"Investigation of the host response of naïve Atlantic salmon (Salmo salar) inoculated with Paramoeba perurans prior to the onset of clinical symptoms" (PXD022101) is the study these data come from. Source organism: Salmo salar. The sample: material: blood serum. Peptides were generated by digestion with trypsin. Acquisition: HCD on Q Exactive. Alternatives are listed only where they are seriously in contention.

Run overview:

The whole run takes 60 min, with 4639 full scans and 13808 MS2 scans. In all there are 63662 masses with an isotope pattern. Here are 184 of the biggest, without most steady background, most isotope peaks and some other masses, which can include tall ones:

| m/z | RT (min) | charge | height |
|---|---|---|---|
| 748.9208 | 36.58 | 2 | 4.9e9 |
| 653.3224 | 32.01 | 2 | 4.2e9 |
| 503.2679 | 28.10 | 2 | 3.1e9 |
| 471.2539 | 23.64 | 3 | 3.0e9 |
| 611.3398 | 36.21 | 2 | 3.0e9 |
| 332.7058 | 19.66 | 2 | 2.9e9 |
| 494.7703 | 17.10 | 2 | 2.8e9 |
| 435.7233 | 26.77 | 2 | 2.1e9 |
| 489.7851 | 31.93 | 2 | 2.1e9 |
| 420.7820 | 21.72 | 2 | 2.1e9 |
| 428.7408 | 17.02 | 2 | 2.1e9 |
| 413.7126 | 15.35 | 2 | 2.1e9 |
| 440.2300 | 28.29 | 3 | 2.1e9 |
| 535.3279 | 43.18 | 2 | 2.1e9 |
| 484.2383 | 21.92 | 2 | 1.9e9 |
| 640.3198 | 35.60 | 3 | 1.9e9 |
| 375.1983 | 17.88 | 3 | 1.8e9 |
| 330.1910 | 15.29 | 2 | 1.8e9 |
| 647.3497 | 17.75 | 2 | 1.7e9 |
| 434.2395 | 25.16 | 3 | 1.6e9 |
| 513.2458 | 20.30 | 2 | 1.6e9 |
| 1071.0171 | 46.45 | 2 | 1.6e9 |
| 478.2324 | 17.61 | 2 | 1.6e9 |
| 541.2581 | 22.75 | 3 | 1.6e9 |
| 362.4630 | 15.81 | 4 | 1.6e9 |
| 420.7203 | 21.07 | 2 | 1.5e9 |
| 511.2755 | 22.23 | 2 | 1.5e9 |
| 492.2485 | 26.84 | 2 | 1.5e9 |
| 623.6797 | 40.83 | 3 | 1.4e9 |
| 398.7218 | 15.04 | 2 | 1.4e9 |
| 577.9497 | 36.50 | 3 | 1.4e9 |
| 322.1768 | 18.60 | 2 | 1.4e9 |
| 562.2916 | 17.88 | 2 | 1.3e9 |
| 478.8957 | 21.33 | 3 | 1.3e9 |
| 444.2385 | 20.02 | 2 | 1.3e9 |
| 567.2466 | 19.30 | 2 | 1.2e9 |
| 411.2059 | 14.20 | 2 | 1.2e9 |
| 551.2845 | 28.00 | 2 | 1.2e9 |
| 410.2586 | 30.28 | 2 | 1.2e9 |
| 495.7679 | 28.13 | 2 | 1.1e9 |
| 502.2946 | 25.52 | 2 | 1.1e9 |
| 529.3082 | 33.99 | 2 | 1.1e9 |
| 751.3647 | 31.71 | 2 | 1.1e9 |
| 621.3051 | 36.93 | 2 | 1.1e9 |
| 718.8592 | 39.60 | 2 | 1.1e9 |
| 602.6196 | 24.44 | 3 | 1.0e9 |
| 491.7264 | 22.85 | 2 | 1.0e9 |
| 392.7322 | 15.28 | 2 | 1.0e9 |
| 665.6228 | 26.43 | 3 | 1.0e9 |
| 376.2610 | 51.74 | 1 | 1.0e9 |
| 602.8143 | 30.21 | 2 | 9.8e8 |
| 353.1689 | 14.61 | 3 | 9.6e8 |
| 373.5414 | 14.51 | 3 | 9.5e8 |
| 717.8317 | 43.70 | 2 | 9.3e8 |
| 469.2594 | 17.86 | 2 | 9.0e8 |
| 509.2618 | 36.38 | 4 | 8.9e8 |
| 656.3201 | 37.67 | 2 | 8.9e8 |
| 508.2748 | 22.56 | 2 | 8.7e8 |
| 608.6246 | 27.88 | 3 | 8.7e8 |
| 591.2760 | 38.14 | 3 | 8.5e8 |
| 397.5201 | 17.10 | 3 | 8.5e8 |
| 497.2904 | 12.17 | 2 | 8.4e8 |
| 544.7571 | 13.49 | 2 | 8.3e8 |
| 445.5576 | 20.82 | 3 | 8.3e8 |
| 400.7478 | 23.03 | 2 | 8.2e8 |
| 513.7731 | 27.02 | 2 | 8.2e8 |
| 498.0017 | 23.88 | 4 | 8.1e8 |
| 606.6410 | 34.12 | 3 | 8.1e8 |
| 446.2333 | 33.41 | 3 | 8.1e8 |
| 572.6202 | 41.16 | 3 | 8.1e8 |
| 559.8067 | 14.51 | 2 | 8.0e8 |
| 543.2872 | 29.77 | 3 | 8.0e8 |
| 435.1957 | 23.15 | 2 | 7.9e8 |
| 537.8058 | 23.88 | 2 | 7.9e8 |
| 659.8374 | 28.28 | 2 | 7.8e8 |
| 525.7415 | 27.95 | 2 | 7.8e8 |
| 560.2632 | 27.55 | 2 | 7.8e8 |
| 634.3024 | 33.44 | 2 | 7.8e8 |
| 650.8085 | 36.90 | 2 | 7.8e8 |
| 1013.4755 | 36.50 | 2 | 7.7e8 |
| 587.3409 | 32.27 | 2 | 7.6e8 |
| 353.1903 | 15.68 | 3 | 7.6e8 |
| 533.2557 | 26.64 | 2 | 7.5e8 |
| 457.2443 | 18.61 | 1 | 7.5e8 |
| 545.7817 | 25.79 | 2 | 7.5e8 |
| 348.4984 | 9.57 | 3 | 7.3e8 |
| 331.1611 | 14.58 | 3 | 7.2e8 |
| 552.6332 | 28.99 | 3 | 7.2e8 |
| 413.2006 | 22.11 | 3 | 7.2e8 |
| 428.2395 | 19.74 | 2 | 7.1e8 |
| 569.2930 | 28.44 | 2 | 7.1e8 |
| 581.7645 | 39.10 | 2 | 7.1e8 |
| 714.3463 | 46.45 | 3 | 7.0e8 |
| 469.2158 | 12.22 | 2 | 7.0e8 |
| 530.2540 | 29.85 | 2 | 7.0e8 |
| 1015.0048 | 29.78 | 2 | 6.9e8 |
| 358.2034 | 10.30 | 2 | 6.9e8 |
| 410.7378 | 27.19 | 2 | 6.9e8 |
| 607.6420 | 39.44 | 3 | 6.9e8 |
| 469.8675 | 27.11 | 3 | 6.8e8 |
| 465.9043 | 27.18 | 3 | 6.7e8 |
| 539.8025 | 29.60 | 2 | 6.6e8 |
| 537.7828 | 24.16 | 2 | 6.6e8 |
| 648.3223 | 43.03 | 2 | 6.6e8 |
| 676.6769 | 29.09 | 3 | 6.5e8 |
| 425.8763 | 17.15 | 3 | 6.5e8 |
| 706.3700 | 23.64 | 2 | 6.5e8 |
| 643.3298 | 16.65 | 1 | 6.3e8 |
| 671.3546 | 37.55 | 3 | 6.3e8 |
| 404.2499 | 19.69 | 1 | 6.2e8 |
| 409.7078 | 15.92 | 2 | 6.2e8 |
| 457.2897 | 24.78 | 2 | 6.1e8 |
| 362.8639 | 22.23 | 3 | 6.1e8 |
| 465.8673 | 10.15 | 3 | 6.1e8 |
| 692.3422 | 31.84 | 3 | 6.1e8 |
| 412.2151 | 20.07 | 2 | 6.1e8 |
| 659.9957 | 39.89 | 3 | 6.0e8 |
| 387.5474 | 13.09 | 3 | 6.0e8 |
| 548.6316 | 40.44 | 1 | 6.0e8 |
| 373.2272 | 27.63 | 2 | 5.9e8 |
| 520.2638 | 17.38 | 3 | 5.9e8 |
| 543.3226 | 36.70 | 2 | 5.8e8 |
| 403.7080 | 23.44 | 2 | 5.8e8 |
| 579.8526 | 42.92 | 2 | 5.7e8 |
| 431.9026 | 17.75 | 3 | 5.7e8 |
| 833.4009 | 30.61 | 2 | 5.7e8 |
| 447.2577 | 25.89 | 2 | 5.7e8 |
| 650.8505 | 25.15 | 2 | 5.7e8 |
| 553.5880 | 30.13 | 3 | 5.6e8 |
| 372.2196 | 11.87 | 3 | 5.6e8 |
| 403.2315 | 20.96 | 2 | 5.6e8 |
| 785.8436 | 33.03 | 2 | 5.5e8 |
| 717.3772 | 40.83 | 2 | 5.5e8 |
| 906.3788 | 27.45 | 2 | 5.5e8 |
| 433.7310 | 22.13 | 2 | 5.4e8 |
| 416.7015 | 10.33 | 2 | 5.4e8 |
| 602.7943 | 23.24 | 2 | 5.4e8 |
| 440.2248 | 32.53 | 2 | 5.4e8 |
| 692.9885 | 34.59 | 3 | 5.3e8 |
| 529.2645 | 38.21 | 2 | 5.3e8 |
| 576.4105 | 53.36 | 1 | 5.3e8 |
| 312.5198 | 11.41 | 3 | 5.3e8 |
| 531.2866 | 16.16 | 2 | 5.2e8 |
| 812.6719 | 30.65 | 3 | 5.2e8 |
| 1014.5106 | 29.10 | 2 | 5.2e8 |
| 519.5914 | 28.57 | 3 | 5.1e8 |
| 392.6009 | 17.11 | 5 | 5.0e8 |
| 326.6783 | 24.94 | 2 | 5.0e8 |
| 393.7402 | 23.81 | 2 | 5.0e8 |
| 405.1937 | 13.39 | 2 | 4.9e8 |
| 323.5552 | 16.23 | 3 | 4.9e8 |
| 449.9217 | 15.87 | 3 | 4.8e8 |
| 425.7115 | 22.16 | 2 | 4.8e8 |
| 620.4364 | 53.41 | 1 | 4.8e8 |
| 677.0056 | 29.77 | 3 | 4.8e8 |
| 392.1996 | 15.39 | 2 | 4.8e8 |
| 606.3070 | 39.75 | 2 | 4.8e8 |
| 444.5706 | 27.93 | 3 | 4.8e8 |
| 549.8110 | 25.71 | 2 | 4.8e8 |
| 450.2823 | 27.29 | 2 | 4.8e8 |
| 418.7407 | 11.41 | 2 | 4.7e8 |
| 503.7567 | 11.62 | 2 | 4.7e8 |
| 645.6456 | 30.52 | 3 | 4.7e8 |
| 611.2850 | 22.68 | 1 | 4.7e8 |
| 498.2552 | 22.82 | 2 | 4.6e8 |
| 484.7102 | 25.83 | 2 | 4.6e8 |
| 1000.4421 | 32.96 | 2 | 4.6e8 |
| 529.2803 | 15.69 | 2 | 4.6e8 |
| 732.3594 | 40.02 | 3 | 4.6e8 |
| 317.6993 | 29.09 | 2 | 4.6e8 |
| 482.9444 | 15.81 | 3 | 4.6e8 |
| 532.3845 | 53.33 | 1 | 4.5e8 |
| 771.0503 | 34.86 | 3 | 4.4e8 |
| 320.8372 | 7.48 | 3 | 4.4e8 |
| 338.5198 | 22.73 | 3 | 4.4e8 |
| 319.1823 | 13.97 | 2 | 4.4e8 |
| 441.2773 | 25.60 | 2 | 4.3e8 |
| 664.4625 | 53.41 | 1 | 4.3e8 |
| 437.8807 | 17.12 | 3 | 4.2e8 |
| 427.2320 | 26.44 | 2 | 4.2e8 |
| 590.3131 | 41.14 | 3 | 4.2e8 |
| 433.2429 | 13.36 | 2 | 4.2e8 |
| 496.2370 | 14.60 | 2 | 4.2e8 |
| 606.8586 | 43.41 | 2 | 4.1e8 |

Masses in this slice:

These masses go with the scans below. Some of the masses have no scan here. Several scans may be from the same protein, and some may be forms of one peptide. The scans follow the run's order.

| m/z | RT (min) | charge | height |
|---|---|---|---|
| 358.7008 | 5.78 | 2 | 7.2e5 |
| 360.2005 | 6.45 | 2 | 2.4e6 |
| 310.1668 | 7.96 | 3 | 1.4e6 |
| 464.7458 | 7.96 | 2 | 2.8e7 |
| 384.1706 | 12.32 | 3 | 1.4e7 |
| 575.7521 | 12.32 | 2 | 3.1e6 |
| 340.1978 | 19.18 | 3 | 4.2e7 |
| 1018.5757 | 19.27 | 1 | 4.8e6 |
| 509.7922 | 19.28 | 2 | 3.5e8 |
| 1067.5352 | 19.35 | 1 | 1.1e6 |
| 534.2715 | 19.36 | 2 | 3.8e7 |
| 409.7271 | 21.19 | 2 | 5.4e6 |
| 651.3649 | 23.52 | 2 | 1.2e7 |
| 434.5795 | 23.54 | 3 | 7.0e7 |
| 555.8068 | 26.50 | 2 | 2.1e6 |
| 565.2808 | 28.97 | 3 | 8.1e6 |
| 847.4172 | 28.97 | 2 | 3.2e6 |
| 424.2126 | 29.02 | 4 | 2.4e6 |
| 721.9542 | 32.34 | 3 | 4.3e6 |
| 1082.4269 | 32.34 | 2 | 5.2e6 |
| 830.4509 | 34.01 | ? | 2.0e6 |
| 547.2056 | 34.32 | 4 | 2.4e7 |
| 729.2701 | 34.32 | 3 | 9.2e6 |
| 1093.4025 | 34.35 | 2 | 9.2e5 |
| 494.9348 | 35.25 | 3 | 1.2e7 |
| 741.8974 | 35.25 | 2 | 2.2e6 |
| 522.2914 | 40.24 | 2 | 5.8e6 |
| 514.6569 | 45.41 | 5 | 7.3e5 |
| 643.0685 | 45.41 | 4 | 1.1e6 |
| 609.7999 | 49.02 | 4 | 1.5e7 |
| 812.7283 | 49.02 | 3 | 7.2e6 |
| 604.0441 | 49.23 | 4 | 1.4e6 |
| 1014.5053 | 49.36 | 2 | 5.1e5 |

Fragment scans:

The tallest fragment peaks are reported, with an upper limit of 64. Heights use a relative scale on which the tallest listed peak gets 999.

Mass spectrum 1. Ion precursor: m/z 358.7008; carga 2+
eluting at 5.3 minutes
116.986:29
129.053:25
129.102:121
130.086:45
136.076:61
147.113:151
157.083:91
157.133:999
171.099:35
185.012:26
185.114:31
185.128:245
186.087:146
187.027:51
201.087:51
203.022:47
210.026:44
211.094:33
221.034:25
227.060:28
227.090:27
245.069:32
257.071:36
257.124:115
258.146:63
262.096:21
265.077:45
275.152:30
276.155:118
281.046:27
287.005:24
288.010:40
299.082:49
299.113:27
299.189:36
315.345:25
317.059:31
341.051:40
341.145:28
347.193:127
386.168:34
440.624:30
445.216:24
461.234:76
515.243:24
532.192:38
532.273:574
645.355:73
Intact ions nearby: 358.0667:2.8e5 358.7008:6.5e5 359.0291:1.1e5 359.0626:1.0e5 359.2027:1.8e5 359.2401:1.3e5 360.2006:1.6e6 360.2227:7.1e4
Sequence: ALANAEK - firm
Peak labels: y1-H2O at 129.102, y1-NH3 at 130.086, y1 at 147.113, a2 at 157.133, b2 at 185.128, internal-AN at 186.087, internal-AE at 201.087, internal-ANA at 257.124, y2-H2O at 258.146, y2 at 276.155, y3 at 347.193, internal-ANAE at 386.168, y4 at 461.234, y5-NH3 at 515.243, y5 at 532.273, y6 at 645.355

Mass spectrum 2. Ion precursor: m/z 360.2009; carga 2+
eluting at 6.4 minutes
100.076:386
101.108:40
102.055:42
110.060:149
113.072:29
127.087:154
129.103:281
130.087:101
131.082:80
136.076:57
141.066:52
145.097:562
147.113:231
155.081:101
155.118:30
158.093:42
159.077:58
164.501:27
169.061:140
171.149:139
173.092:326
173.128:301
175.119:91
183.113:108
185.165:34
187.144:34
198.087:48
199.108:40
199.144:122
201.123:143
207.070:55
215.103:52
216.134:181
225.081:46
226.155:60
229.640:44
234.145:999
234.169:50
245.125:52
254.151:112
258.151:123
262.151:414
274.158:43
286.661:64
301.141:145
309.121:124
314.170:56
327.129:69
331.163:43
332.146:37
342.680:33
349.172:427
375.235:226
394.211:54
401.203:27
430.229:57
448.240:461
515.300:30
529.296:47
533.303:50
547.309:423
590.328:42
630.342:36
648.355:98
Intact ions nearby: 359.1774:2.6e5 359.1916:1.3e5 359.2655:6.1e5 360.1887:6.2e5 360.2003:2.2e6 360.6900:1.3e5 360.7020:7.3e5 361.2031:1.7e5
Sequence: ATVVDSK - firm
Peak labels: Imm-K at 101.108, y1-H2O at 129.103, y1-NH3 at 130.087, a2 at 145.097, y1 at 147.113, b2-H2O at 155.081, internal-VV-CO at 171.149, b2 at 173.092, internal-TV-CO at 173.128, internal-TV-H2O at 183.113, internal-VV at 199.144, internal-TV at 201.123, internal-VD at 215.103, y2-H2O at 216.134, y2 at 234.145, b3-H2O at 254.151, y5 2+ at 274.158, internal-VVD at 314.170, y3-H2O at 331.163, y3-NH3 at 332.146, y3 at 349.172, internal-VVDS at 401.203, y4-H2O at 430.229, y4 at 448.240, y5-H2O at 529.296, y5 at 547.309, y6-H2O at 630.342, y6 at 648.355

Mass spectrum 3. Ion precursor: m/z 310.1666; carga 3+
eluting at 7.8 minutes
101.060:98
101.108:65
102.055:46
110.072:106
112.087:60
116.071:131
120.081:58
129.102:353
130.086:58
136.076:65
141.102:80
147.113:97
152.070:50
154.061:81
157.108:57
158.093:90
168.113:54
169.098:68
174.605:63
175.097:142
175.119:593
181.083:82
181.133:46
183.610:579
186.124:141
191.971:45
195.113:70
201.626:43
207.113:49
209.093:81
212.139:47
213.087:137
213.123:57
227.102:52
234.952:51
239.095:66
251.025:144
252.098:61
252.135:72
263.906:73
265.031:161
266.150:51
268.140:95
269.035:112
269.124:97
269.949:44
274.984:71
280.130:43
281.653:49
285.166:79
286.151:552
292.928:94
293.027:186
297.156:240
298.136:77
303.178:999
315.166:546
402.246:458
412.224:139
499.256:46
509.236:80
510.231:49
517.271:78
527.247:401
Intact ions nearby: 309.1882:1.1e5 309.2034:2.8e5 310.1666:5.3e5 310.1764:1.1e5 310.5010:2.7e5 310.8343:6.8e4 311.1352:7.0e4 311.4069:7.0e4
Sequence: KGEPDVQR - firm
Peak labels: a1 at 101.108, Imm-E at 102.055, Imm-R-NH3 at 112.087, y1-H2O at 157.108, y1-NH3 at 158.093, b2-H2O at 168.113, b2-NH3 at 169.098, y1 at 175.119, b2 at 186.124, y3 2+ at 201.626, internal-EP-H2O at 209.093, internal-PD at 213.087, internal-EP at 227.102, y2-H2O at 285.166, y2-NH3 at 286.151, b3-H2O at 297.156, b3-NH3 at 298.136, y2 at 303.178, b3 at 315.166, y3 at 402.246, b4 at 412.224, b5-H2O at 509.236, y4 at 517.271, b5 at 527.247

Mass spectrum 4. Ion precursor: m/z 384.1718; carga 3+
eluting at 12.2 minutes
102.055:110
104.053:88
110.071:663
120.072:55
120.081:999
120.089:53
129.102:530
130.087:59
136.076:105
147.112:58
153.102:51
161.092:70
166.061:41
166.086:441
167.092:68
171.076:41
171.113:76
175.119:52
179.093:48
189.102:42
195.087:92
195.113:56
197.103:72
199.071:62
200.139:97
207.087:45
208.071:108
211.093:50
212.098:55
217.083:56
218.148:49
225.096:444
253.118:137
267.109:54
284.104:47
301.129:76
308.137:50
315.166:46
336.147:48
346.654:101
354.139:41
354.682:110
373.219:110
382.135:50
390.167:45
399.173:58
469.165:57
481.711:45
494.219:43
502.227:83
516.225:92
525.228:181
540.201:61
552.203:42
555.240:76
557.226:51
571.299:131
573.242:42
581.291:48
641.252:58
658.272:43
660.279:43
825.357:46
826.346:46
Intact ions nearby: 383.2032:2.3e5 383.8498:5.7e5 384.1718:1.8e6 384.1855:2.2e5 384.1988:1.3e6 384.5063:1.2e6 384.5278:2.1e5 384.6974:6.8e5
Sequence: TSHEDAKESF - firm
Peak labels: Imm-E at 102.055, Imm-H at 110.071, Imm-F at 120.081, a2 at 161.092, y1 at 166.086, y1 iso1 at 167.092, b2-H2O at 171.076, internal-SH-CO at 197.103, internal-ES-H2O at 199.071, internal-AK at 200.139, internal-SH-H2O at 207.087, internal-ES at 217.083, internal-SH at 225.096, y2 at 253.118, internal-HE at 267.109, b3-H2O at 308.137, internal-DAK at 315.166, internal-SHE at 354.139, internal-HED at 382.135, internal-SHED at 469.165, y8 2+ at 481.711, y9-H2O 2+ at 516.225, y9 2+ at 525.228, b5-H2O at 552.203, y5 at 581.291, b6 at 641.252, y7 at 825.357

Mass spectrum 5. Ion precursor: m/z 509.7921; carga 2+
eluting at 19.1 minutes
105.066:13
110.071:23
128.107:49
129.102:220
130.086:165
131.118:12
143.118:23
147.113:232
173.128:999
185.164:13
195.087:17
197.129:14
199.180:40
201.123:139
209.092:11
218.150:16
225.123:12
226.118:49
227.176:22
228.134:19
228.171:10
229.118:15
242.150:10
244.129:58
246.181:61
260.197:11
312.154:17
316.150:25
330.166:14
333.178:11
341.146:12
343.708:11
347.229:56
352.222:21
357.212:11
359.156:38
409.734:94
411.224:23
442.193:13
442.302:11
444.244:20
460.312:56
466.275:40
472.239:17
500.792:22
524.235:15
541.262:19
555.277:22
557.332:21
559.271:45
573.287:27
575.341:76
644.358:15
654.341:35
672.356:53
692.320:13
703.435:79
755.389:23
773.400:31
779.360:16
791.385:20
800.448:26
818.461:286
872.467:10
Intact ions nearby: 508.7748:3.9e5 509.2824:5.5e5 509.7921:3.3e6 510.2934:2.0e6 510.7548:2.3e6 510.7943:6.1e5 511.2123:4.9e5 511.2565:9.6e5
Sequence: SIDKDLTVK - firm
Peak labels: y1-H2O at 129.102, y1-NH3 at 130.086, y1 at 147.113, a2 at 173.128, b2 at 201.123, y2-H2O at 228.171, internal-ID at 229.118, internal-DK at 244.129, y2 at 246.181, internal-DLT-H2O at 312.154, b3 at 316.150, internal-DLT at 330.166, y6-NH3 2+ at 343.708, y3 at 347.229, y6 2+ at 352.222, internal-IDK at 357.212, internal-DKD at 359.156, y7 2+ at 409.734, y4-H2O at 442.302, b4 at 444.244, y4 at 460.312, y8 2+ at 466.275, internal-IDKD at 472.239, precursor-H2O 2+ at 500.792, b5-H2O at 541.262, y5-H2O at 557.332, b5 at 559.271, y5 at 575.341, a6 at 644.358, b6-H2O at 654.341, b6 at 672.356, y6 at 703.435, b7-H2O at 755.389, b7 at 773.400, y7-H2O at 800.448, y7 at 818.461, b8 at 872.467

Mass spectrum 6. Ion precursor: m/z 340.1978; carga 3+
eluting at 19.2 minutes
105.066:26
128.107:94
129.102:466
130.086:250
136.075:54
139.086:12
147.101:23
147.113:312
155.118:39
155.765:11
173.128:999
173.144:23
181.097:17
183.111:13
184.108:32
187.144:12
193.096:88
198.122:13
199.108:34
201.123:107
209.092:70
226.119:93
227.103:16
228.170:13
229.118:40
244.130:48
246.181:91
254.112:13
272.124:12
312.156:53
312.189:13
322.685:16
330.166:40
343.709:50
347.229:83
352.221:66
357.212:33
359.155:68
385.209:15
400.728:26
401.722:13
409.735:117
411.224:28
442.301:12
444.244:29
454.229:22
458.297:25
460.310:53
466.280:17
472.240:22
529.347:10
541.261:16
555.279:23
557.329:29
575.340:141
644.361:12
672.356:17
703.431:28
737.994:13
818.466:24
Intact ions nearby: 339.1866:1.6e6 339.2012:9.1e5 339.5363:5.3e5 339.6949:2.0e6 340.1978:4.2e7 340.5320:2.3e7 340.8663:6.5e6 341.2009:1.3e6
Same neutral mass as scan 5, in a different charge state and at about the same time. The peaks in common include scan 5's y3, y4, y5, y6, y6 2+, y7, y7 2+ and y8 2+.
Sequence: SIDKDLTVK - firm
Peak labels: y1-H2O at 129.102, y1-NH3 at 130.086, y1 at 147.113, a2 at 173.128, b2-H2O at 183.111, b2 at 201.123, y2-H2O at 228.170, internal-ID at 229.118, internal-DK at 244.130, y2 at 246.181, internal-DLT-H2O at 312.156, internal-DLT at 330.166, y6-NH3 2+ at 343.709, y3 at 347.229, y6 2+ at 352.221, internal-IDK at 357.212, internal-DKD at 359.155, y7-H2O 2+ at 400.728, y7 2+ at 409.735, y4-H2O at 442.301, b4 at 444.244, y4 at 460.310, y8 2+ at 466.280, internal-IDKD at 472.240, b5-H2O at 541.261, y5-H2O at 557.329, y5 at 575.340, a6 at 644.361, b6 at 672.356, y6 at 703.431, y7 at 818.466

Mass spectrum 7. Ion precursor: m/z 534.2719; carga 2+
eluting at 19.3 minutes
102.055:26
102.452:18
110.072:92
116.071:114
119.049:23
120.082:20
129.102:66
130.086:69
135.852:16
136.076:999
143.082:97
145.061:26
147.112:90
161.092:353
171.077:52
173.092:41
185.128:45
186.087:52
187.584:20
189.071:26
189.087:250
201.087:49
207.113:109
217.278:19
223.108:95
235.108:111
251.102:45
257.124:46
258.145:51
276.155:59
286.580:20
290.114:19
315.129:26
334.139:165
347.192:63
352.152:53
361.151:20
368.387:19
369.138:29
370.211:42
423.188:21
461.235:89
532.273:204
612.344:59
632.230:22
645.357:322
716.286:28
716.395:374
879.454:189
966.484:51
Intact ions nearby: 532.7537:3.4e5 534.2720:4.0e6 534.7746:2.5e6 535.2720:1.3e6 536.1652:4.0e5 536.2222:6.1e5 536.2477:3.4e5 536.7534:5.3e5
Relative to scan 1, the neutral mass is about 351.14 Da heavier. Shared peaks include scan 1's y1, y2, y3, y4, y5 and y6.
Sequence: TSYALANAEK - firm
Peak labels: Imm-E at 102.055, y1-H2O at 129.102, y1-NH3 at 130.086, Imm-Y at 136.076, y1 at 147.112, a2 at 161.092, b2-H2O at 171.077, internal-AE-CO at 173.092, internal-AL at 185.128, internal-AN at 186.087, b2 at 189.087, internal-AE at 201.087, internal-YA-CO at 207.113, internal-SY-CO at 223.108, internal-YA at 235.108, internal-SY at 251.102, internal-ANA at 257.124, y2-H2O at 258.145, y2 at 276.155, internal-NAE at 315.129, b3-H2O at 334.139, y3 at 347.192, b3 at 352.152, internal-ALAN at 370.211, b4 at 423.188, y4 at 461.235, y5 at 532.273, y6 at 645.357, y7 at 716.395, y8 at 879.454, y9 at 966.484

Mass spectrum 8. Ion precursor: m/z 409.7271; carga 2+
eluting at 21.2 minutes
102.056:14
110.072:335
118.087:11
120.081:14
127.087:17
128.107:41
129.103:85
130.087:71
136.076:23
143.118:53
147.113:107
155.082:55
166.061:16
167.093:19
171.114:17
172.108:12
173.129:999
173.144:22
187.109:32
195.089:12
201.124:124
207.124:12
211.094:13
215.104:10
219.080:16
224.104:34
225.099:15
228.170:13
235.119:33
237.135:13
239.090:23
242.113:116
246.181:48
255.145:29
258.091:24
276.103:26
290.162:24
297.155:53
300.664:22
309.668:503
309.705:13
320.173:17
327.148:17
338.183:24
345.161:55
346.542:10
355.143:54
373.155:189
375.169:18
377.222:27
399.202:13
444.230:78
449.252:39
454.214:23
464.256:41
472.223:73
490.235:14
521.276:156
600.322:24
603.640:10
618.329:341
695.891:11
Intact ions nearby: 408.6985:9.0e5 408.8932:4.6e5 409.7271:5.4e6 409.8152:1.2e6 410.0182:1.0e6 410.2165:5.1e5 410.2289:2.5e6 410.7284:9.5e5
Sequence: SLPGSMVK - firm
Peak labels: internal-PG-CO at 127.087, y1-H2O at 129.103, y1-NH3 at 130.087, y1 at 147.113, internal-PG at 155.082, a2 at 173.129, b2 at 201.124, internal-SM at 219.080, internal-PGS-H2O at 224.104, y2-H2O at 228.170, internal-PGS at 242.113, y2 at 246.181, internal-GSM-H2O at 258.091, internal-GSM at 276.103, y6-H2O 2+ at 300.664, y6 2+ at 309.668, internal-PGSM at 373.155, internal-GSMV at 375.169, y3 at 377.222, y4 at 464.256, internal-PGSMV at 472.223, y5 at 521.276, y6-H2O at 600.322, y6 at 618.329

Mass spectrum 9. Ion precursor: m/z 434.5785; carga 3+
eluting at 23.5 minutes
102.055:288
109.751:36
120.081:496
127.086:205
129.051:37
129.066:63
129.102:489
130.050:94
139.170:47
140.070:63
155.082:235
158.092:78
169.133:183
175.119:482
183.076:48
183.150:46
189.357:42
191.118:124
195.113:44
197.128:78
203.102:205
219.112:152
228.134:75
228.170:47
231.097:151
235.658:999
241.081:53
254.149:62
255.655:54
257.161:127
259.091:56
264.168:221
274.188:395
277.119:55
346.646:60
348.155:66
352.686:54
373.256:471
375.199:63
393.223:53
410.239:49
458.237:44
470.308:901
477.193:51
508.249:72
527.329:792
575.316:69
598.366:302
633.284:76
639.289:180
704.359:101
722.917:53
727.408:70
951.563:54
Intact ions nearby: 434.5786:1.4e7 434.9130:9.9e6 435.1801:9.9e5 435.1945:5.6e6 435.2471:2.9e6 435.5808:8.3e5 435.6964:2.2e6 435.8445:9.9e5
Sequence: VKAFEEAGPVVR - firm
Peak labels: Imm-E at 102.055, Imm-F at 120.081, internal-GP-CO at 127.086, internal-AG at 129.066, internal-GP at 155.082, y1-NH3 at 158.092, internal-PV-CO at 169.133, y1 at 175.119, internal-AF-CO at 191.118, internal-PV at 197.128, internal-AF at 219.112, b2 at 228.170, internal-EE-CO at 231.097, y4 2+ at 235.658, internal-EE-H2O at 241.081, internal-GPV at 254.149, y5-NH3 2+ at 255.655, y2-NH3 at 257.161, internal-EE at 259.091, y5 2+ at 264.168, y2 at 274.188, internal-FE at 277.119, internal-AFE at 348.155, b6 2+ at 352.686, y3 at 373.256, y4 at 470.308, y5 at 527.329, b5 at 575.316, y6 at 598.366, b6 at 704.359, y7 at 727.408

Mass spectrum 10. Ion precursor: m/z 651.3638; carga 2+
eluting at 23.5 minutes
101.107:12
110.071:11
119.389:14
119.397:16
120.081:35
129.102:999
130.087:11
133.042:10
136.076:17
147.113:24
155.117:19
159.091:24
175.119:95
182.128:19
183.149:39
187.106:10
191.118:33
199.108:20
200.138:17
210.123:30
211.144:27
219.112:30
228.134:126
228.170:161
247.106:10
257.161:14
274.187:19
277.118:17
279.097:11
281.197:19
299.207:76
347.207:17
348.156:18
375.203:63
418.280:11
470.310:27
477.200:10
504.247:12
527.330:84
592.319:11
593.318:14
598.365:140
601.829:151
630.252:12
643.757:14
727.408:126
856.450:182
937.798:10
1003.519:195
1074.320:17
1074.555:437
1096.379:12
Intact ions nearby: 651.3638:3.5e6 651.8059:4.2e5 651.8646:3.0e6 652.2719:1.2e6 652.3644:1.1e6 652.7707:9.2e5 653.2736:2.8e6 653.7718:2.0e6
Same neutral mass as scan 9, in a different charge state and at about the same time. The peaks in common include that scan's b2, y1, y2, y4, y5, y6 and y7.
Sequence: VKAFEEAGPVVR - firm
Peak labels: Imm-K at 101.107, Imm-F at 120.081, y1 at 175.119, internal-AF-CO at 191.118, internal-KA at 200.138, b2-NH3 at 211.144, internal-AF at 219.112, b2 at 228.170, y2-NH3 at 257.161, y2 at 274.187, internal-FE at 277.118, b3-H2O at 281.197, b3 at 299.207, internal-KAF at 347.207, internal-AFE at 348.156, y4 at 470.310, internal-AFEE at 477.200, y5 at 527.330, y11-NH3 2+ at 593.318, y6 at 598.365, y11 2+ at 601.829, y7 at 727.408, y8 at 856.450, y9 at 1003.519, y10 at 1074.555

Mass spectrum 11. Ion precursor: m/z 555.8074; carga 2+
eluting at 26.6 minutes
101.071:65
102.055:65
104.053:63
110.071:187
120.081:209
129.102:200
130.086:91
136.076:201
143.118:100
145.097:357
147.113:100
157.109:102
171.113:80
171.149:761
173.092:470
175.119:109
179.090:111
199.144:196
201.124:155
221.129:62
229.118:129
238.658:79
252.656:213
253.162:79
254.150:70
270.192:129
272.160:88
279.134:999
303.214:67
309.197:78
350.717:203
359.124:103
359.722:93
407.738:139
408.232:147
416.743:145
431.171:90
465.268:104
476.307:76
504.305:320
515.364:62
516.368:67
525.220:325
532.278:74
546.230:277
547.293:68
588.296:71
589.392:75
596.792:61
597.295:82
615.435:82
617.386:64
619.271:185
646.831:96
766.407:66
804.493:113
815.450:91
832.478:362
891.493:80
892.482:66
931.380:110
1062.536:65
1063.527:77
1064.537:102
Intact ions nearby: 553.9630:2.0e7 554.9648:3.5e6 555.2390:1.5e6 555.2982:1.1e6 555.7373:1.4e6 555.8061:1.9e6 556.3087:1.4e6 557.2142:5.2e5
Sequence: RLPHLTNPY - firm
Peak labels: Imm-H at 110.071, Imm-Y at 136.076, b4 2+ at 252.656, b2-NH3 at 253.162, b2 at 270.192, y2 at 279.134, b5 2+ at 309.197, b6-H2O 2+ at 350.717, b6 2+ at 359.722, b7-H2O 2+ at 407.738, b7-NH3 2+ at 408.232, b7 2+ at 416.743, b8 2+ at 465.268, a4 at 476.307, b4 at 504.305, precursor-NH3 2+ at 547.293, a5 at 589.392, b5 at 617.386, b7-NH3 at 815.450, b7 at 832.478

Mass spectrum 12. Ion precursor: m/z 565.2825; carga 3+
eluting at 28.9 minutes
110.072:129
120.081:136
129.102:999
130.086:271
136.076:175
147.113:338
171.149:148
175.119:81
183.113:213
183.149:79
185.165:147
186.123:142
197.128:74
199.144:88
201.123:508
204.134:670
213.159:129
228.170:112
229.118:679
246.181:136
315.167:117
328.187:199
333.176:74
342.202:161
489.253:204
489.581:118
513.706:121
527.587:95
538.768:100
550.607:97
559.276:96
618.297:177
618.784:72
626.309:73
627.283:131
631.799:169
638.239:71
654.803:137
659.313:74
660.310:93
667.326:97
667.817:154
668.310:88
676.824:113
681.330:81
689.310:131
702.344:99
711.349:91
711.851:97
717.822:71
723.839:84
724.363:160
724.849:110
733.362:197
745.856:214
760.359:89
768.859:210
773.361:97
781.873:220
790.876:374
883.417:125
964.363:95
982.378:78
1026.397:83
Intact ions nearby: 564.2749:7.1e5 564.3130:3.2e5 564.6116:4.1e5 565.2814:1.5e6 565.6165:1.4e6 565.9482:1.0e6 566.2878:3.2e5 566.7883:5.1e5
Sequence: IDLVVKPGTDEGVEGK plus a calcium ion in place of two protons (+37.947 Da), site not determined - good
Peak labels: y1-H2O at 129.102, y1-NH3 at 130.086, y1 at 147.113, internal-VV-CO at 171.149, internal-LV-CO at 185.165, y2-H2O at 186.123, internal-VV at 199.144, a2 at 201.123, y2 at 204.134, internal-LV at 213.159, internal-VK at 228.170, b2 at 229.118, y3-H2O at 315.167, internal-DLV at 328.187, y3 at 333.176, b3 at 342.202, y10 2+ at 513.706, y15 3+ at 527.587, precursor-H2O 3+ at 559.276, y12 2+ at 627.283, b12 2+ at 631.799, y6-H2O at 638.239, y13-H2O 2+ at 667.817, y13-NH3 2+ at 668.310, y13 2+ at 676.824, b13 2+ at 681.330, y14-H2O 2+ at 724.363, y14-NH3 2+ at 724.849, y14 2+ at 733.362, b14 2+ at 745.856, y15-H2O 2+ at 781.873, y15 2+ at 790.876, y10 at 1026.397

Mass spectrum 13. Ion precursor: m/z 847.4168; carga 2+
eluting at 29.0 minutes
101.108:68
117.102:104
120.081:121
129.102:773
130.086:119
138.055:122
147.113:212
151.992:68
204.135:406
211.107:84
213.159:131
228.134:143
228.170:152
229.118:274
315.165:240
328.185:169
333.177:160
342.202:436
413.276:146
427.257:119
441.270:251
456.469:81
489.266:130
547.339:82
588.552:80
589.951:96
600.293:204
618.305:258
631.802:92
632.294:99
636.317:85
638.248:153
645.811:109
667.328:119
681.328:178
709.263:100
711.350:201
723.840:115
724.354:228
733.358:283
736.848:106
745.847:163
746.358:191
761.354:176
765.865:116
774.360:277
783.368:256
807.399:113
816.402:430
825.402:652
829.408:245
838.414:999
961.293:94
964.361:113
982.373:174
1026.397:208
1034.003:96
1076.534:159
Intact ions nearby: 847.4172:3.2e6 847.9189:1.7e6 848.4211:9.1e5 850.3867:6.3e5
Same neutral mass as scan 12, at another charge and at about the same time. A modification may sit on another residue here, which would move the fragments between the two sites. The peaks in common include that scan's b12 2+, b13 2+, b14 2+, y1, y2, y3, y10 and y14 2+.
Sequence: IDLVVKPGTDEGVEGK plus a calcium ion in place of two protons (+37.947 Da), site not determined - good
Peak labels: Imm-K at 101.108, y1-H2O at 129.102, y1-NH3 at 130.086, y1 at 147.113, y2 at 204.135, b2-H2O at 211.107, internal-LV at 213.159, internal-VK at 228.170, b2 at 229.118, y3-H2O at 315.165, internal-DLV at 328.185, y3 at 333.177, b3 at 342.202, a4 at 413.276, internal-DLVV at 427.257, b4 at 441.270, y5 at 489.266, y6-H2O at 600.293, y6 at 618.305, b12 2+ at 631.802, b13 2+ at 681.328, y14-H2O 2+ at 724.354, y14 2+ at 733.358, b14-H2O 2+ at 736.848, b14 2+ at 745.847, b15-NH3 2+ at 765.865, b15 2+ at 774.360, precursor-H2O 2+ at 838.414, y10 at 1026.397, b10 at 1076.534

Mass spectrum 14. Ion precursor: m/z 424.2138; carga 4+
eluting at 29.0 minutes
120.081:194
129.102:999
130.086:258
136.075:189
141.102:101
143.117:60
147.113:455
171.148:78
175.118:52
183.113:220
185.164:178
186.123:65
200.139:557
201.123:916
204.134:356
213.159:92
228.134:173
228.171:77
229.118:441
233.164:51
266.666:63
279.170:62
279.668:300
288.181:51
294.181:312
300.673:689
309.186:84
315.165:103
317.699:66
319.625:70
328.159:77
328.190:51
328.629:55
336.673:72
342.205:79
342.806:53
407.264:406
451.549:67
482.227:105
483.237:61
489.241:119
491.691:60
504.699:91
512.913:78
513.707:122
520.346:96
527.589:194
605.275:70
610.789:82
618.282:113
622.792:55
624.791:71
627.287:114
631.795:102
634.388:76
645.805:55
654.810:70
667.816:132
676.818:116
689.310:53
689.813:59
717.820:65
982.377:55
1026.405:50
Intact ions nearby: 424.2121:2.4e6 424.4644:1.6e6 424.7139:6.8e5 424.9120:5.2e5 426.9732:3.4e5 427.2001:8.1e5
Same neutral mass as scan 12, in a different charge state and at about the same time. Recurring here: scan 12's b12 2+, y1, y2, y10, y10 2+, y12 2+, y13 2+ and y15 3+.
Sequence: IDLVVKPGTDEGVEGK + a calcium ion in place of two protons (+37.947 Da) (site open) - good
Peak labels: y1-H2O at 129.102, y1-NH3 at 130.086, y1 at 147.113, y2-H2O at 186.123, a2 at 201.123, y2 at 204.134, b2 at 229.118, y3-H2O at 315.165, y6-H2O 2+ at 319.625, y6 2+ at 328.629, b3 at 342.205, y13 3+ at 451.549, y14 3+ at 489.241, y10-H2O 2+ at 504.699, y10 2+ at 513.707, y15 3+ at 527.589, y12-H2O 2+ at 618.282, b12-H2O 2+ at 622.792, y12 2+ at 627.287, b12 2+ at 631.795, y13-H2O 2+ at 667.816, y13 2+ at 676.818, y10 at 1026.405

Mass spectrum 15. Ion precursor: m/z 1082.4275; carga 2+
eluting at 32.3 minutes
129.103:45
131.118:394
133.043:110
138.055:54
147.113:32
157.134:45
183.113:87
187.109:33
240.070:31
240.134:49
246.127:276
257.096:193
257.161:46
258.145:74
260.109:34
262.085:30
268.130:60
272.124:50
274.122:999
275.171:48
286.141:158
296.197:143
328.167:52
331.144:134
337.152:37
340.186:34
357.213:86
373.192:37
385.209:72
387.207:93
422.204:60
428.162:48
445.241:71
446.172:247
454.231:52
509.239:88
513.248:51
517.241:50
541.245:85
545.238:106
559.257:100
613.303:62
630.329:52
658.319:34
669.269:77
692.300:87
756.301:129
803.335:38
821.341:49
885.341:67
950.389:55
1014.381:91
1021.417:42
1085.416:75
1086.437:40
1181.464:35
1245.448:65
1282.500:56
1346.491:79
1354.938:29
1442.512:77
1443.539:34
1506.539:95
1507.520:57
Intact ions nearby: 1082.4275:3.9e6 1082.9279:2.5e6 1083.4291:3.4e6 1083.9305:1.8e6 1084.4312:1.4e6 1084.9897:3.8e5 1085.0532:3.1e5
Sequence: LC(cam)LGDVC(cam)TC(cam)AEESC(cam)SM(ox)QK - firm
Peak labels: y1-H2O at 129.103, Imm-C(cam) at 133.043, y1 at 147.113, a2 at 246.127, y2-H2O at 257.161, y2-NH3 at 258.145, internal-C(cam)T at 262.085, internal-GDV at 272.124, b2 at 274.122, y2 at 275.171, internal-LGD at 286.141, internal-C(cam)LG at 331.144, internal-LGDV at 385.209, b3 at 387.207, y3 at 422.204, y4-CH4SO at 445.241, internal-C(cam)LGD at 446.172, y4 at 509.239, b5-H2O at 541.245, b5 at 559.257, a6 at 630.329, b6 at 658.319, y5 at 669.269, y6-CH4SO at 692.300, y6 at 756.301, y7-CH4SO at 821.341, y7 at 885.341, y8-CH4SO at 950.389, y8 at 1014.381, y9 at 1085.416, y10 at 1245.448, y11-CH4SO at 1282.500, y11 at 1346.491, y12 at 1506.539

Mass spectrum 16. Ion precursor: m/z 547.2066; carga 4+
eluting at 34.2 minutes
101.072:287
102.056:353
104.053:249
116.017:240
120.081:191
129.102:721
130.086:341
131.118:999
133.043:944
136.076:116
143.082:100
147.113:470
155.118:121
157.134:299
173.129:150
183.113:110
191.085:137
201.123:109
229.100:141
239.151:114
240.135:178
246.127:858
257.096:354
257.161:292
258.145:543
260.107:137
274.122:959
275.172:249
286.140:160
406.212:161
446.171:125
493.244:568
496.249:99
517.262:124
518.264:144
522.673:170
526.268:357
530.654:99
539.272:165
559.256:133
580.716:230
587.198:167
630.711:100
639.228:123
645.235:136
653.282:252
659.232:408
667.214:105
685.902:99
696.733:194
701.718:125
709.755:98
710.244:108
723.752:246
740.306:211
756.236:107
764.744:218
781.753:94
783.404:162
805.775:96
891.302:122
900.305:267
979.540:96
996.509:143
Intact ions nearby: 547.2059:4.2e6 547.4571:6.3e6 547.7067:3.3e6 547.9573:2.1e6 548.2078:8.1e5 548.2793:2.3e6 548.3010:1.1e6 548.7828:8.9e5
Compared with scan 15, this peptide measures about 21.96 Da heavier. Shared peaks include that scan's b2, b5, y1 and y2.
Sequence: LC(cam)LGDVC(cam)TC(cam)AEESC(cam)SMQK with a potassium ion in place of a proton (+37.956 Da) (unlocalised) - good
Peak labels: Imm-Q at 101.072, Imm-E at 102.056, Imm-M at 104.053, y1-H2O at 129.102, y1-NH3 at 130.086, Imm-C(cam) at 133.043, y1 at 147.113, a2 at 246.127, y2-H2O at 257.161, y2-NH3 at 258.145, b2 at 274.122, y2 at 275.172, internal-LGD at 286.140, y3 at 406.212, internal-C(cam)LGD at 446.171, y4 at 493.244, b5 at 559.256, y6 at 740.306, y12-NH3 2+ at 756.236, y12 2+ at 764.744, y13-NH3 2+ at 805.775, y15-H2O 2+ at 891.302, y15 2+ at 900.305

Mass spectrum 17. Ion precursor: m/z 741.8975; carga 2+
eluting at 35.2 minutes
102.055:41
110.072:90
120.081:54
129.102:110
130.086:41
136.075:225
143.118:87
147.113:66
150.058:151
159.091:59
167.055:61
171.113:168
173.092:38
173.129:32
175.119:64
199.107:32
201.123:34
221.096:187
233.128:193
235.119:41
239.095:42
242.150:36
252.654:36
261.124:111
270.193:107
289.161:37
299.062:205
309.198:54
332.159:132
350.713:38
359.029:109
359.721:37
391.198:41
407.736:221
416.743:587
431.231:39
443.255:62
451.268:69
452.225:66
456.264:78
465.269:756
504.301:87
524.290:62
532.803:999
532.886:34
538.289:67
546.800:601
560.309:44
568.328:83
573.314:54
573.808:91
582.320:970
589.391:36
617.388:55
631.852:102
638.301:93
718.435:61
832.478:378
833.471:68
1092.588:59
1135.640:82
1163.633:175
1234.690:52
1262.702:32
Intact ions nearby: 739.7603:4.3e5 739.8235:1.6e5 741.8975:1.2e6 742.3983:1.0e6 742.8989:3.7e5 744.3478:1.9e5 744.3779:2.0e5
Against scan 11, this peptide measures about 372.18 Da heavier. Shared peaks include scan 11's b2, b4, b5, b6 2+, b7, b7 2+ and b8 2+.
Sequence: RLPHLTNPYAVAM - firm
Peak labels: Imm-H at 110.072, Imm-Y at 136.075, internal-AV-CO at 143.118, y1 at 150.058, internal-AV at 171.113, y2 at 221.096, internal-PY-CO at 233.128, internal-PH at 235.119, internal-AVA at 242.150, internal-PY at 261.124, b2 at 270.193, internal-PYA at 332.159, b6-H2O 2+ at 350.713, b6 2+ at 359.721, y4 at 391.198, b7-H2O 2+ at 407.736, b7 2+ at 416.743, internal-PYAV at 431.231, b8-H2O 2+ at 456.264, b8 2+ at 465.269, b4 at 504.301, b9-NH3 2+ at 538.289, b9 2+ at 546.800, b10-H2O 2+ at 573.314, b10-NH3 2+ at 573.808, b10 2+ at 582.320, a5 at 589.391, b5 at 617.388, b11 2+ at 631.852, b6 at 718.435, b7 at 832.478, b9 at 1092.588, a10 at 1135.640, b10 at 1163.633, b11 at 1262.702

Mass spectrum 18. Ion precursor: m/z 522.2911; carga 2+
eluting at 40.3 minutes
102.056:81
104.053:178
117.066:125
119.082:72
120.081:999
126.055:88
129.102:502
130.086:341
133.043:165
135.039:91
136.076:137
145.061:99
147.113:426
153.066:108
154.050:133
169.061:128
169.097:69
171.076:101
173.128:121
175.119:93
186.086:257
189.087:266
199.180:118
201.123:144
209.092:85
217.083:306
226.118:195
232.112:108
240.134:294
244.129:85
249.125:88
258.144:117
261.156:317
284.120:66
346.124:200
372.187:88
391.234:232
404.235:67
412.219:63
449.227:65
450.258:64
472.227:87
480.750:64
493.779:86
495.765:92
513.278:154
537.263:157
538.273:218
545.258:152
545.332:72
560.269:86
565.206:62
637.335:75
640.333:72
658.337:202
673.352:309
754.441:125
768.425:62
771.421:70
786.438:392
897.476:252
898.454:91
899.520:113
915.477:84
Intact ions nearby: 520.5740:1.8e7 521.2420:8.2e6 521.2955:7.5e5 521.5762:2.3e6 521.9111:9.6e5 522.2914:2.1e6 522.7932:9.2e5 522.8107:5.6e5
Sequence: GSLILYLDK, carrying a sodium ion in place of a proton (+21.982 Da) at an undetermined site - good
Peak labels: a2 at 117.066, y1-H2O at 129.102, y1-NH3 at 130.086, Imm-Y at 136.076, b2 at 145.061, y1 at 147.113, b3-H2O at 240.134, b3 at 258.144, y2 at 284.120, y7 2+ at 450.258, y8 2+ at 493.779, precursor-H2O 2+ at 513.278, y4 at 560.269, y5 at 673.352, y6-H2O at 768.425, y6 at 786.438, b8 at 897.476, y7 at 899.520

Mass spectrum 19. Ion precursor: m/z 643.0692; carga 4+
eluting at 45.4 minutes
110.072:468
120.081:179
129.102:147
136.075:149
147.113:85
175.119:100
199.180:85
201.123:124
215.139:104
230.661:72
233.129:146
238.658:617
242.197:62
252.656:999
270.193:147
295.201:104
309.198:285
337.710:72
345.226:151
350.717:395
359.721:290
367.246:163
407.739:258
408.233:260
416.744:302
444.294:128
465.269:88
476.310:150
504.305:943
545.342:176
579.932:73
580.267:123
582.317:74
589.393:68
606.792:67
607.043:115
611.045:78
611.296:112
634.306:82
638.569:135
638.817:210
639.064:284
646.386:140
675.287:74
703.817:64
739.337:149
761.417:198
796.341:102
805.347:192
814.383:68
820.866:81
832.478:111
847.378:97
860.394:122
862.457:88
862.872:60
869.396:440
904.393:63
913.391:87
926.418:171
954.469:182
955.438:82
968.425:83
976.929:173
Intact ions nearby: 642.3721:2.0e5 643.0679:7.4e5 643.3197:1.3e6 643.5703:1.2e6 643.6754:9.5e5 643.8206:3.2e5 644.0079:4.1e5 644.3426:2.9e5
Sequence: RLPHLTNPYAVAMTSYALANAEK plus a calcium ion in place of two protons (+37.947 Da), site not determined - tentative
Peak labels: Imm-H at 110.072, y1-H2O at 129.102, Imm-Y at 136.075, y1 at 147.113, b3-H2O 2+ at 175.119, internal-LT at 215.139, a2 at 242.197, b4 2+ at 252.656, b2 at 270.193, b5 2+ at 309.198, b6-H2O 2+ at 350.717, b6 2+ at 359.721, b3 at 367.246, b7-H2O 2+ at 407.739, b7-NH3 2+ at 408.233, b7 2+ at 416.744, b8 2+ at 465.269, a4 at 476.310, b4 at 504.305, b10 2+ at 582.317, precursor-H2O 4+ at 638.569, precursor-NH3 4+ at 638.817, precursor-NH3 4+ iso1 at 639.064, y13 2+ at 703.817, y14 2+ at 739.337, y15 2+ at 820.866, b7 at 832.478, y16-H2O 2+ at 860.394, y16 2+ at 869.396, y17 2+ at 926.418, y18-NH3 2+ at 968.425

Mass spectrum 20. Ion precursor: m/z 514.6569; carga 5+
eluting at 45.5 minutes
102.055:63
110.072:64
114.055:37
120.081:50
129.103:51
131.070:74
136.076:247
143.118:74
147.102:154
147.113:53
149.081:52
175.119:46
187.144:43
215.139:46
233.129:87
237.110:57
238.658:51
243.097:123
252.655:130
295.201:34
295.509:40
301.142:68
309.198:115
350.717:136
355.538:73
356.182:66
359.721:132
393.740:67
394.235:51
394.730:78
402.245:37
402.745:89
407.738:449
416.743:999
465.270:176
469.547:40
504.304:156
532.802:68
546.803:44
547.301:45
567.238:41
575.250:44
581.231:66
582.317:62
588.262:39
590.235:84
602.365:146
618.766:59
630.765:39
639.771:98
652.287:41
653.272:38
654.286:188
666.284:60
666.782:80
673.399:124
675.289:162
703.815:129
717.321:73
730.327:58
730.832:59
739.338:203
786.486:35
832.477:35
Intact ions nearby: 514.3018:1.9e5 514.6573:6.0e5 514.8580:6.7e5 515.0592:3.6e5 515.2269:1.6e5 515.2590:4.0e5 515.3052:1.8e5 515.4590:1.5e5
Sequence: RLPHLTNPYAVAMTSYALANAEK, carrying a calcium ion in place of two protons (+37.947 Da) at an undetermined site - tentative
Peak labels: Imm-H at 110.072, y1-H2O at 129.103, Imm-Y at 136.076, y1 at 147.113, b3-H2O 2+ at 175.119, internal-LT-CO at 187.144, internal-LT at 215.139, b4 2+ at 252.655, b5 2+ at 309.198, b6-H2O 2+ at 350.717, b6 2+ at 359.721, b7-H2O 2+ at 407.738, b7 2+ at 416.743, b8 2+ at 465.270, b4 at 504.304, b9 2+ at 546.803, b9 2+ iso1 at 547.301, b10 2+ at 582.317, y11 2+ at 618.766, y12 2+ at 654.286, y6-NH3 at 666.284, y13 2+ at 703.815, y14-H2O 2+ at 730.327, y14-H2O 2+ iso1 at 730.832, y14 2+ at 739.338, b7 at 832.477

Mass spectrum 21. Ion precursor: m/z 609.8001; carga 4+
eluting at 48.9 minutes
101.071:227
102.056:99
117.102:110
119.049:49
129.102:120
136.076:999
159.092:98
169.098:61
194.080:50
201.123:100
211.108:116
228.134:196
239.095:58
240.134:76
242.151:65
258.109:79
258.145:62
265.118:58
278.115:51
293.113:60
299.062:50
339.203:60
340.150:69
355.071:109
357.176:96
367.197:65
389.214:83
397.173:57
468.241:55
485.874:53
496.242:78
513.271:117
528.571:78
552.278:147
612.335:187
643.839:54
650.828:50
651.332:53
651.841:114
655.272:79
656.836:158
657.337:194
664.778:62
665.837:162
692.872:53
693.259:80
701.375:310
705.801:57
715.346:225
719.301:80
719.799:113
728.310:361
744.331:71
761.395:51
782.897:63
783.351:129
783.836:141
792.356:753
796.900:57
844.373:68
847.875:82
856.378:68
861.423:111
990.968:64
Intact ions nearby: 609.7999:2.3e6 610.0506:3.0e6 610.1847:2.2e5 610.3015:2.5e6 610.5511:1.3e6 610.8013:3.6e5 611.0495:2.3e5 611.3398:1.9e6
Sequence: VQEVGVLQPAAISVYEYYNQK with a calcium ion in place of two protons (+37.947 Da) (unlocalised) - good
Peak labels: Imm-Q at 101.071, Imm-E at 102.056, y1-H2O at 129.102, Imm-Y at 136.076, internal-PA at 169.098, internal-IS at 201.123, b2-NH3 at 211.108, b2 at 228.134, internal-PAA at 240.134, internal-LQ at 242.151, internal-QE at 258.109, y2-NH3 at 258.145, internal-YN at 278.115, internal-LQP at 339.203, b3-NH3 at 340.150, b3 at 357.176, y3 at 389.214, b5-NH3 at 496.242, b5 at 513.271, y4 at 552.278, b6 at 612.335, y5 at 715.346, y13-H2O 2+ at 783.351, y13-NH3 2+ at 783.836, y13 2+ at 792.356, y14-NH3 2+ at 847.875, y14 2+ at 856.378, y17 2+ at 990.968

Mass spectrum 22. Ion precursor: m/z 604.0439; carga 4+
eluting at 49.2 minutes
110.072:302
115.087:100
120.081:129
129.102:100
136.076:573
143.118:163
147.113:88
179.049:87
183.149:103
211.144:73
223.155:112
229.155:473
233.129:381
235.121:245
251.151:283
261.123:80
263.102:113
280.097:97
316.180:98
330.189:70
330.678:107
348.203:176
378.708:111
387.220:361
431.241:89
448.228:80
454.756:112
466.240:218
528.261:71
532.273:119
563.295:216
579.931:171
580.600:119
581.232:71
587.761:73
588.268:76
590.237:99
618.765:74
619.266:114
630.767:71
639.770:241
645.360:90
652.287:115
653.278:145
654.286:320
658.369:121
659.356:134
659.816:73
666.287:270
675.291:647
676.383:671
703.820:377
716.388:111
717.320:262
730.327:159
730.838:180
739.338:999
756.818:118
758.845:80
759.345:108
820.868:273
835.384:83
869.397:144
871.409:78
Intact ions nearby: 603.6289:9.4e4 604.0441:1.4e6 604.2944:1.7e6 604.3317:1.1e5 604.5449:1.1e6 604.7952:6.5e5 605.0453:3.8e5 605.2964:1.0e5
Sequence: none found

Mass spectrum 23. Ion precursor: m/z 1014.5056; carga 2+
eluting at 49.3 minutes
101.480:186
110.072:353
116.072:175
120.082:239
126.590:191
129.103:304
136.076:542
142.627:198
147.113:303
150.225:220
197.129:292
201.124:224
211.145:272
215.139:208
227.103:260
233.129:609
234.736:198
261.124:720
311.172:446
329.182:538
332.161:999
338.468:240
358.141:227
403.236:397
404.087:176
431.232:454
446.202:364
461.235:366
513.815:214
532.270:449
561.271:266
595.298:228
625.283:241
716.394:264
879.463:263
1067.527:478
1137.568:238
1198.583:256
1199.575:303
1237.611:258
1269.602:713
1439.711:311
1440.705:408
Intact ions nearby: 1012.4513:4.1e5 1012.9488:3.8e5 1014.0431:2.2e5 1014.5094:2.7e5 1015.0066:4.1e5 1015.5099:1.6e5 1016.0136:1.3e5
Relative to scan 7, the neutral mass is about 960.47 Da heavier. Shared peaks include scan 7's y1, y4, y5, y7 and y8.
Sequence: LTNPYAVAMTSYALANAEK - firm
Peak labels: y1-H2O at 129.103, Imm-Y at 136.076, y1 at 147.113, b2-H2O at 197.129, b2 at 215.139, b3-H2O at 311.172, b3 at 329.182, internal-PYA at 332.161, internal-PYAV at 431.232, internal-NPYA at 446.202, y4 at 461.235, y5 at 532.270, y7 at 716.394, y8 at 879.463, y10 at 1067.527, y11 at 1198.583, y12 at 1269.602, y14 at 1439.711, y14 iso1 at 1440.705

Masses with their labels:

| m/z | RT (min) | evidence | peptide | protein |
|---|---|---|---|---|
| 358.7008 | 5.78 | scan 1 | ALANAEK | Complement C3 (A0A1S3QRL5) |
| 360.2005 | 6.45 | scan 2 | ATVVDSK | Complement C3 (A0A1S3QRL5) |
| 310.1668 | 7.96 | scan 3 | KGEPDVQR | Complement C3 (A0A1S3QRL5) |
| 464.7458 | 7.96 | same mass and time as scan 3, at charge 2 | KGEPDVQR | Complement C3 (A0A1S3QRL5) |
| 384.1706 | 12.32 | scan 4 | TSHEDAKESF | Complement C3 (A0A1S3QRL5) |
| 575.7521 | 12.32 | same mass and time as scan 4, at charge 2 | TSHEDAKESF | Complement C3 (A0A1S3QRL5) |
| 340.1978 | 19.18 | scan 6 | SIDKDLTVK | Complement C3 (A0A1S3QRL5) |
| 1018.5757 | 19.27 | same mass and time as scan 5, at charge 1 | SIDKDLTVK | Complement C3 (A0A1S3QRL5) |
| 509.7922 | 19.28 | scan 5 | SIDKDLTVK | Complement C3 (A0A1S3QRL5) |
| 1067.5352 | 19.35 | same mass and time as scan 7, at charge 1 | TSYALANAEK | Complement C3 (A0A1S3QRL5) |
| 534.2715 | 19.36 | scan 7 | TSYALANAEK | Complement C3 (A0A1S3QRL5) |
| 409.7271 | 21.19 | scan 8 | SLPGSMVK | Complement C3 (A0A1S3QRL5) |
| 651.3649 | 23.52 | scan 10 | VKAFEEAGPVVR | Complement C3 (A0A1S3QRL5) |
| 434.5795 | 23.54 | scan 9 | VKAFEEAGPVVR | Complement C3 (A0A1S3QRL5) |
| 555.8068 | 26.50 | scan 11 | RLPHLTNPY | Complement C3 (A0A1S3QRL5) |
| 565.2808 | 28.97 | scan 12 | IDLVVKPGTDEGVEGK with a calcium ion in place of two protons (+37.947 Da) (unlocalised) | Complement C3 (A0A1S3QRL5) |
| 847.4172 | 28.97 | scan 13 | IDLVVKPGTDEGVEGK + a calcium ion in place of two protons (+37.947 Da) (site open) | Complement C3 (A0A1S3QRL5) |
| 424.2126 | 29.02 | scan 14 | IDLVVKPGTDEGVEGK, carrying a calcium ion in place of two protons (+37.947 Da) at an undetermined site | Complement C3 (A0A1S3QRL5) |
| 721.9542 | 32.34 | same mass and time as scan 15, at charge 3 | LC(cam)LGDVC(cam)TC(cam)AEESC(cam)SM(ox)QK | Complement C3 (A0A1S3QRL5) |
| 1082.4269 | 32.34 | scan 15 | LC(cam)LGDVC(cam)TC(cam)AEESC(cam)SM(ox)QK | Complement C3 (A0A1S3QRL5) |
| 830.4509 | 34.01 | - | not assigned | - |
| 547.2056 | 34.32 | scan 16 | LC(cam)LGDVC(cam)TC(cam)AEESC(cam)SMQK and a potassium ion in place of a proton (+37.956 Da), position not fixed by the fragments | Complement C3 (A0A1S3QRL5) |
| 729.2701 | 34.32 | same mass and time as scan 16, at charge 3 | LC(cam)LGDVC(cam)TC(cam)AEESC(cam)SMQK plus a potassium ion in place of a proton (+37.956 Da), site not determined | Complement C3 (A0A1S3QRL5) |
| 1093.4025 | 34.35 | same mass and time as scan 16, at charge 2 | LC(cam)LGDVC(cam)TC(cam)AEESC(cam)SMQK, carrying a potassium ion in place of a proton (+37.956 Da) at an undetermined site | Complement C3 (A0A1S3QRL5) |
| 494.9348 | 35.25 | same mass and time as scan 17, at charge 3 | RLPHLTNPYAVAM | Complement C3 (A0A1S3QRL5) |
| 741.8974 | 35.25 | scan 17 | RLPHLTNPYAVAM | Complement C3 (A0A1S3QRL5) |
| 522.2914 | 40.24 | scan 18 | GSLILYLDK + a sodium ion in place of a proton (+21.982 Da) (site open) | Complement C3 (A0A1S3QRL5) |
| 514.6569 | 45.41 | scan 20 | RLPHLTNPYAVAMTSYALANAEK with a calcium ion in place of two protons (+37.947 Da); the site is not settled (only a guess) | Complement C3 (A0A1S3QRL5), if the peptide is right |
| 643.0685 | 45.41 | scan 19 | RLPHLTNPYAVAMTSYALANAEK with a calcium ion in place of two protons (+37.947 Da); the site is not settled (only a guess) | Complement C3 (A0A1S3QRL5), if the peptide is right |
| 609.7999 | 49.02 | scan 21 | VQEVGVLQPAAISVYEYYNQK plus a calcium ion in place of two protons (+37.947 Da), site not determined | Complement C3 (A0A1S3QRL5) |
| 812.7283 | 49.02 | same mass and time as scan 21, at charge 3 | VQEVGVLQPAAISVYEYYNQK plus a calcium ion in place of two protons (+37.947 Da), site not determined | Complement C3 (A0A1S3QRL5) |
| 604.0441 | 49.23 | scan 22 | not assigned | - |
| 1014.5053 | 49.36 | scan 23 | LTNPYAVAMTSYALANAEK | Complement C3 (A0A1S3QRL5) |

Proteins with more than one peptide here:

- Scans 1, 2, 3, 4, 5, 6, 7, 8, 9, 10, 11, 12, 13, 14, 15, 16, 17, 18, 21 and 23: 15 peptides of Complement C3 (LOC106595495, A0A1S3QRL5). These scans cover residues 1165-1172, 1180-1202, 1242-1253, 1325-1333, 1374-1383, 1442-1450, 1466-1486, 1504-1529, 1544-1550 and 1562-1577 of its 1664 residues. Scans 19 and 20 may belong here too.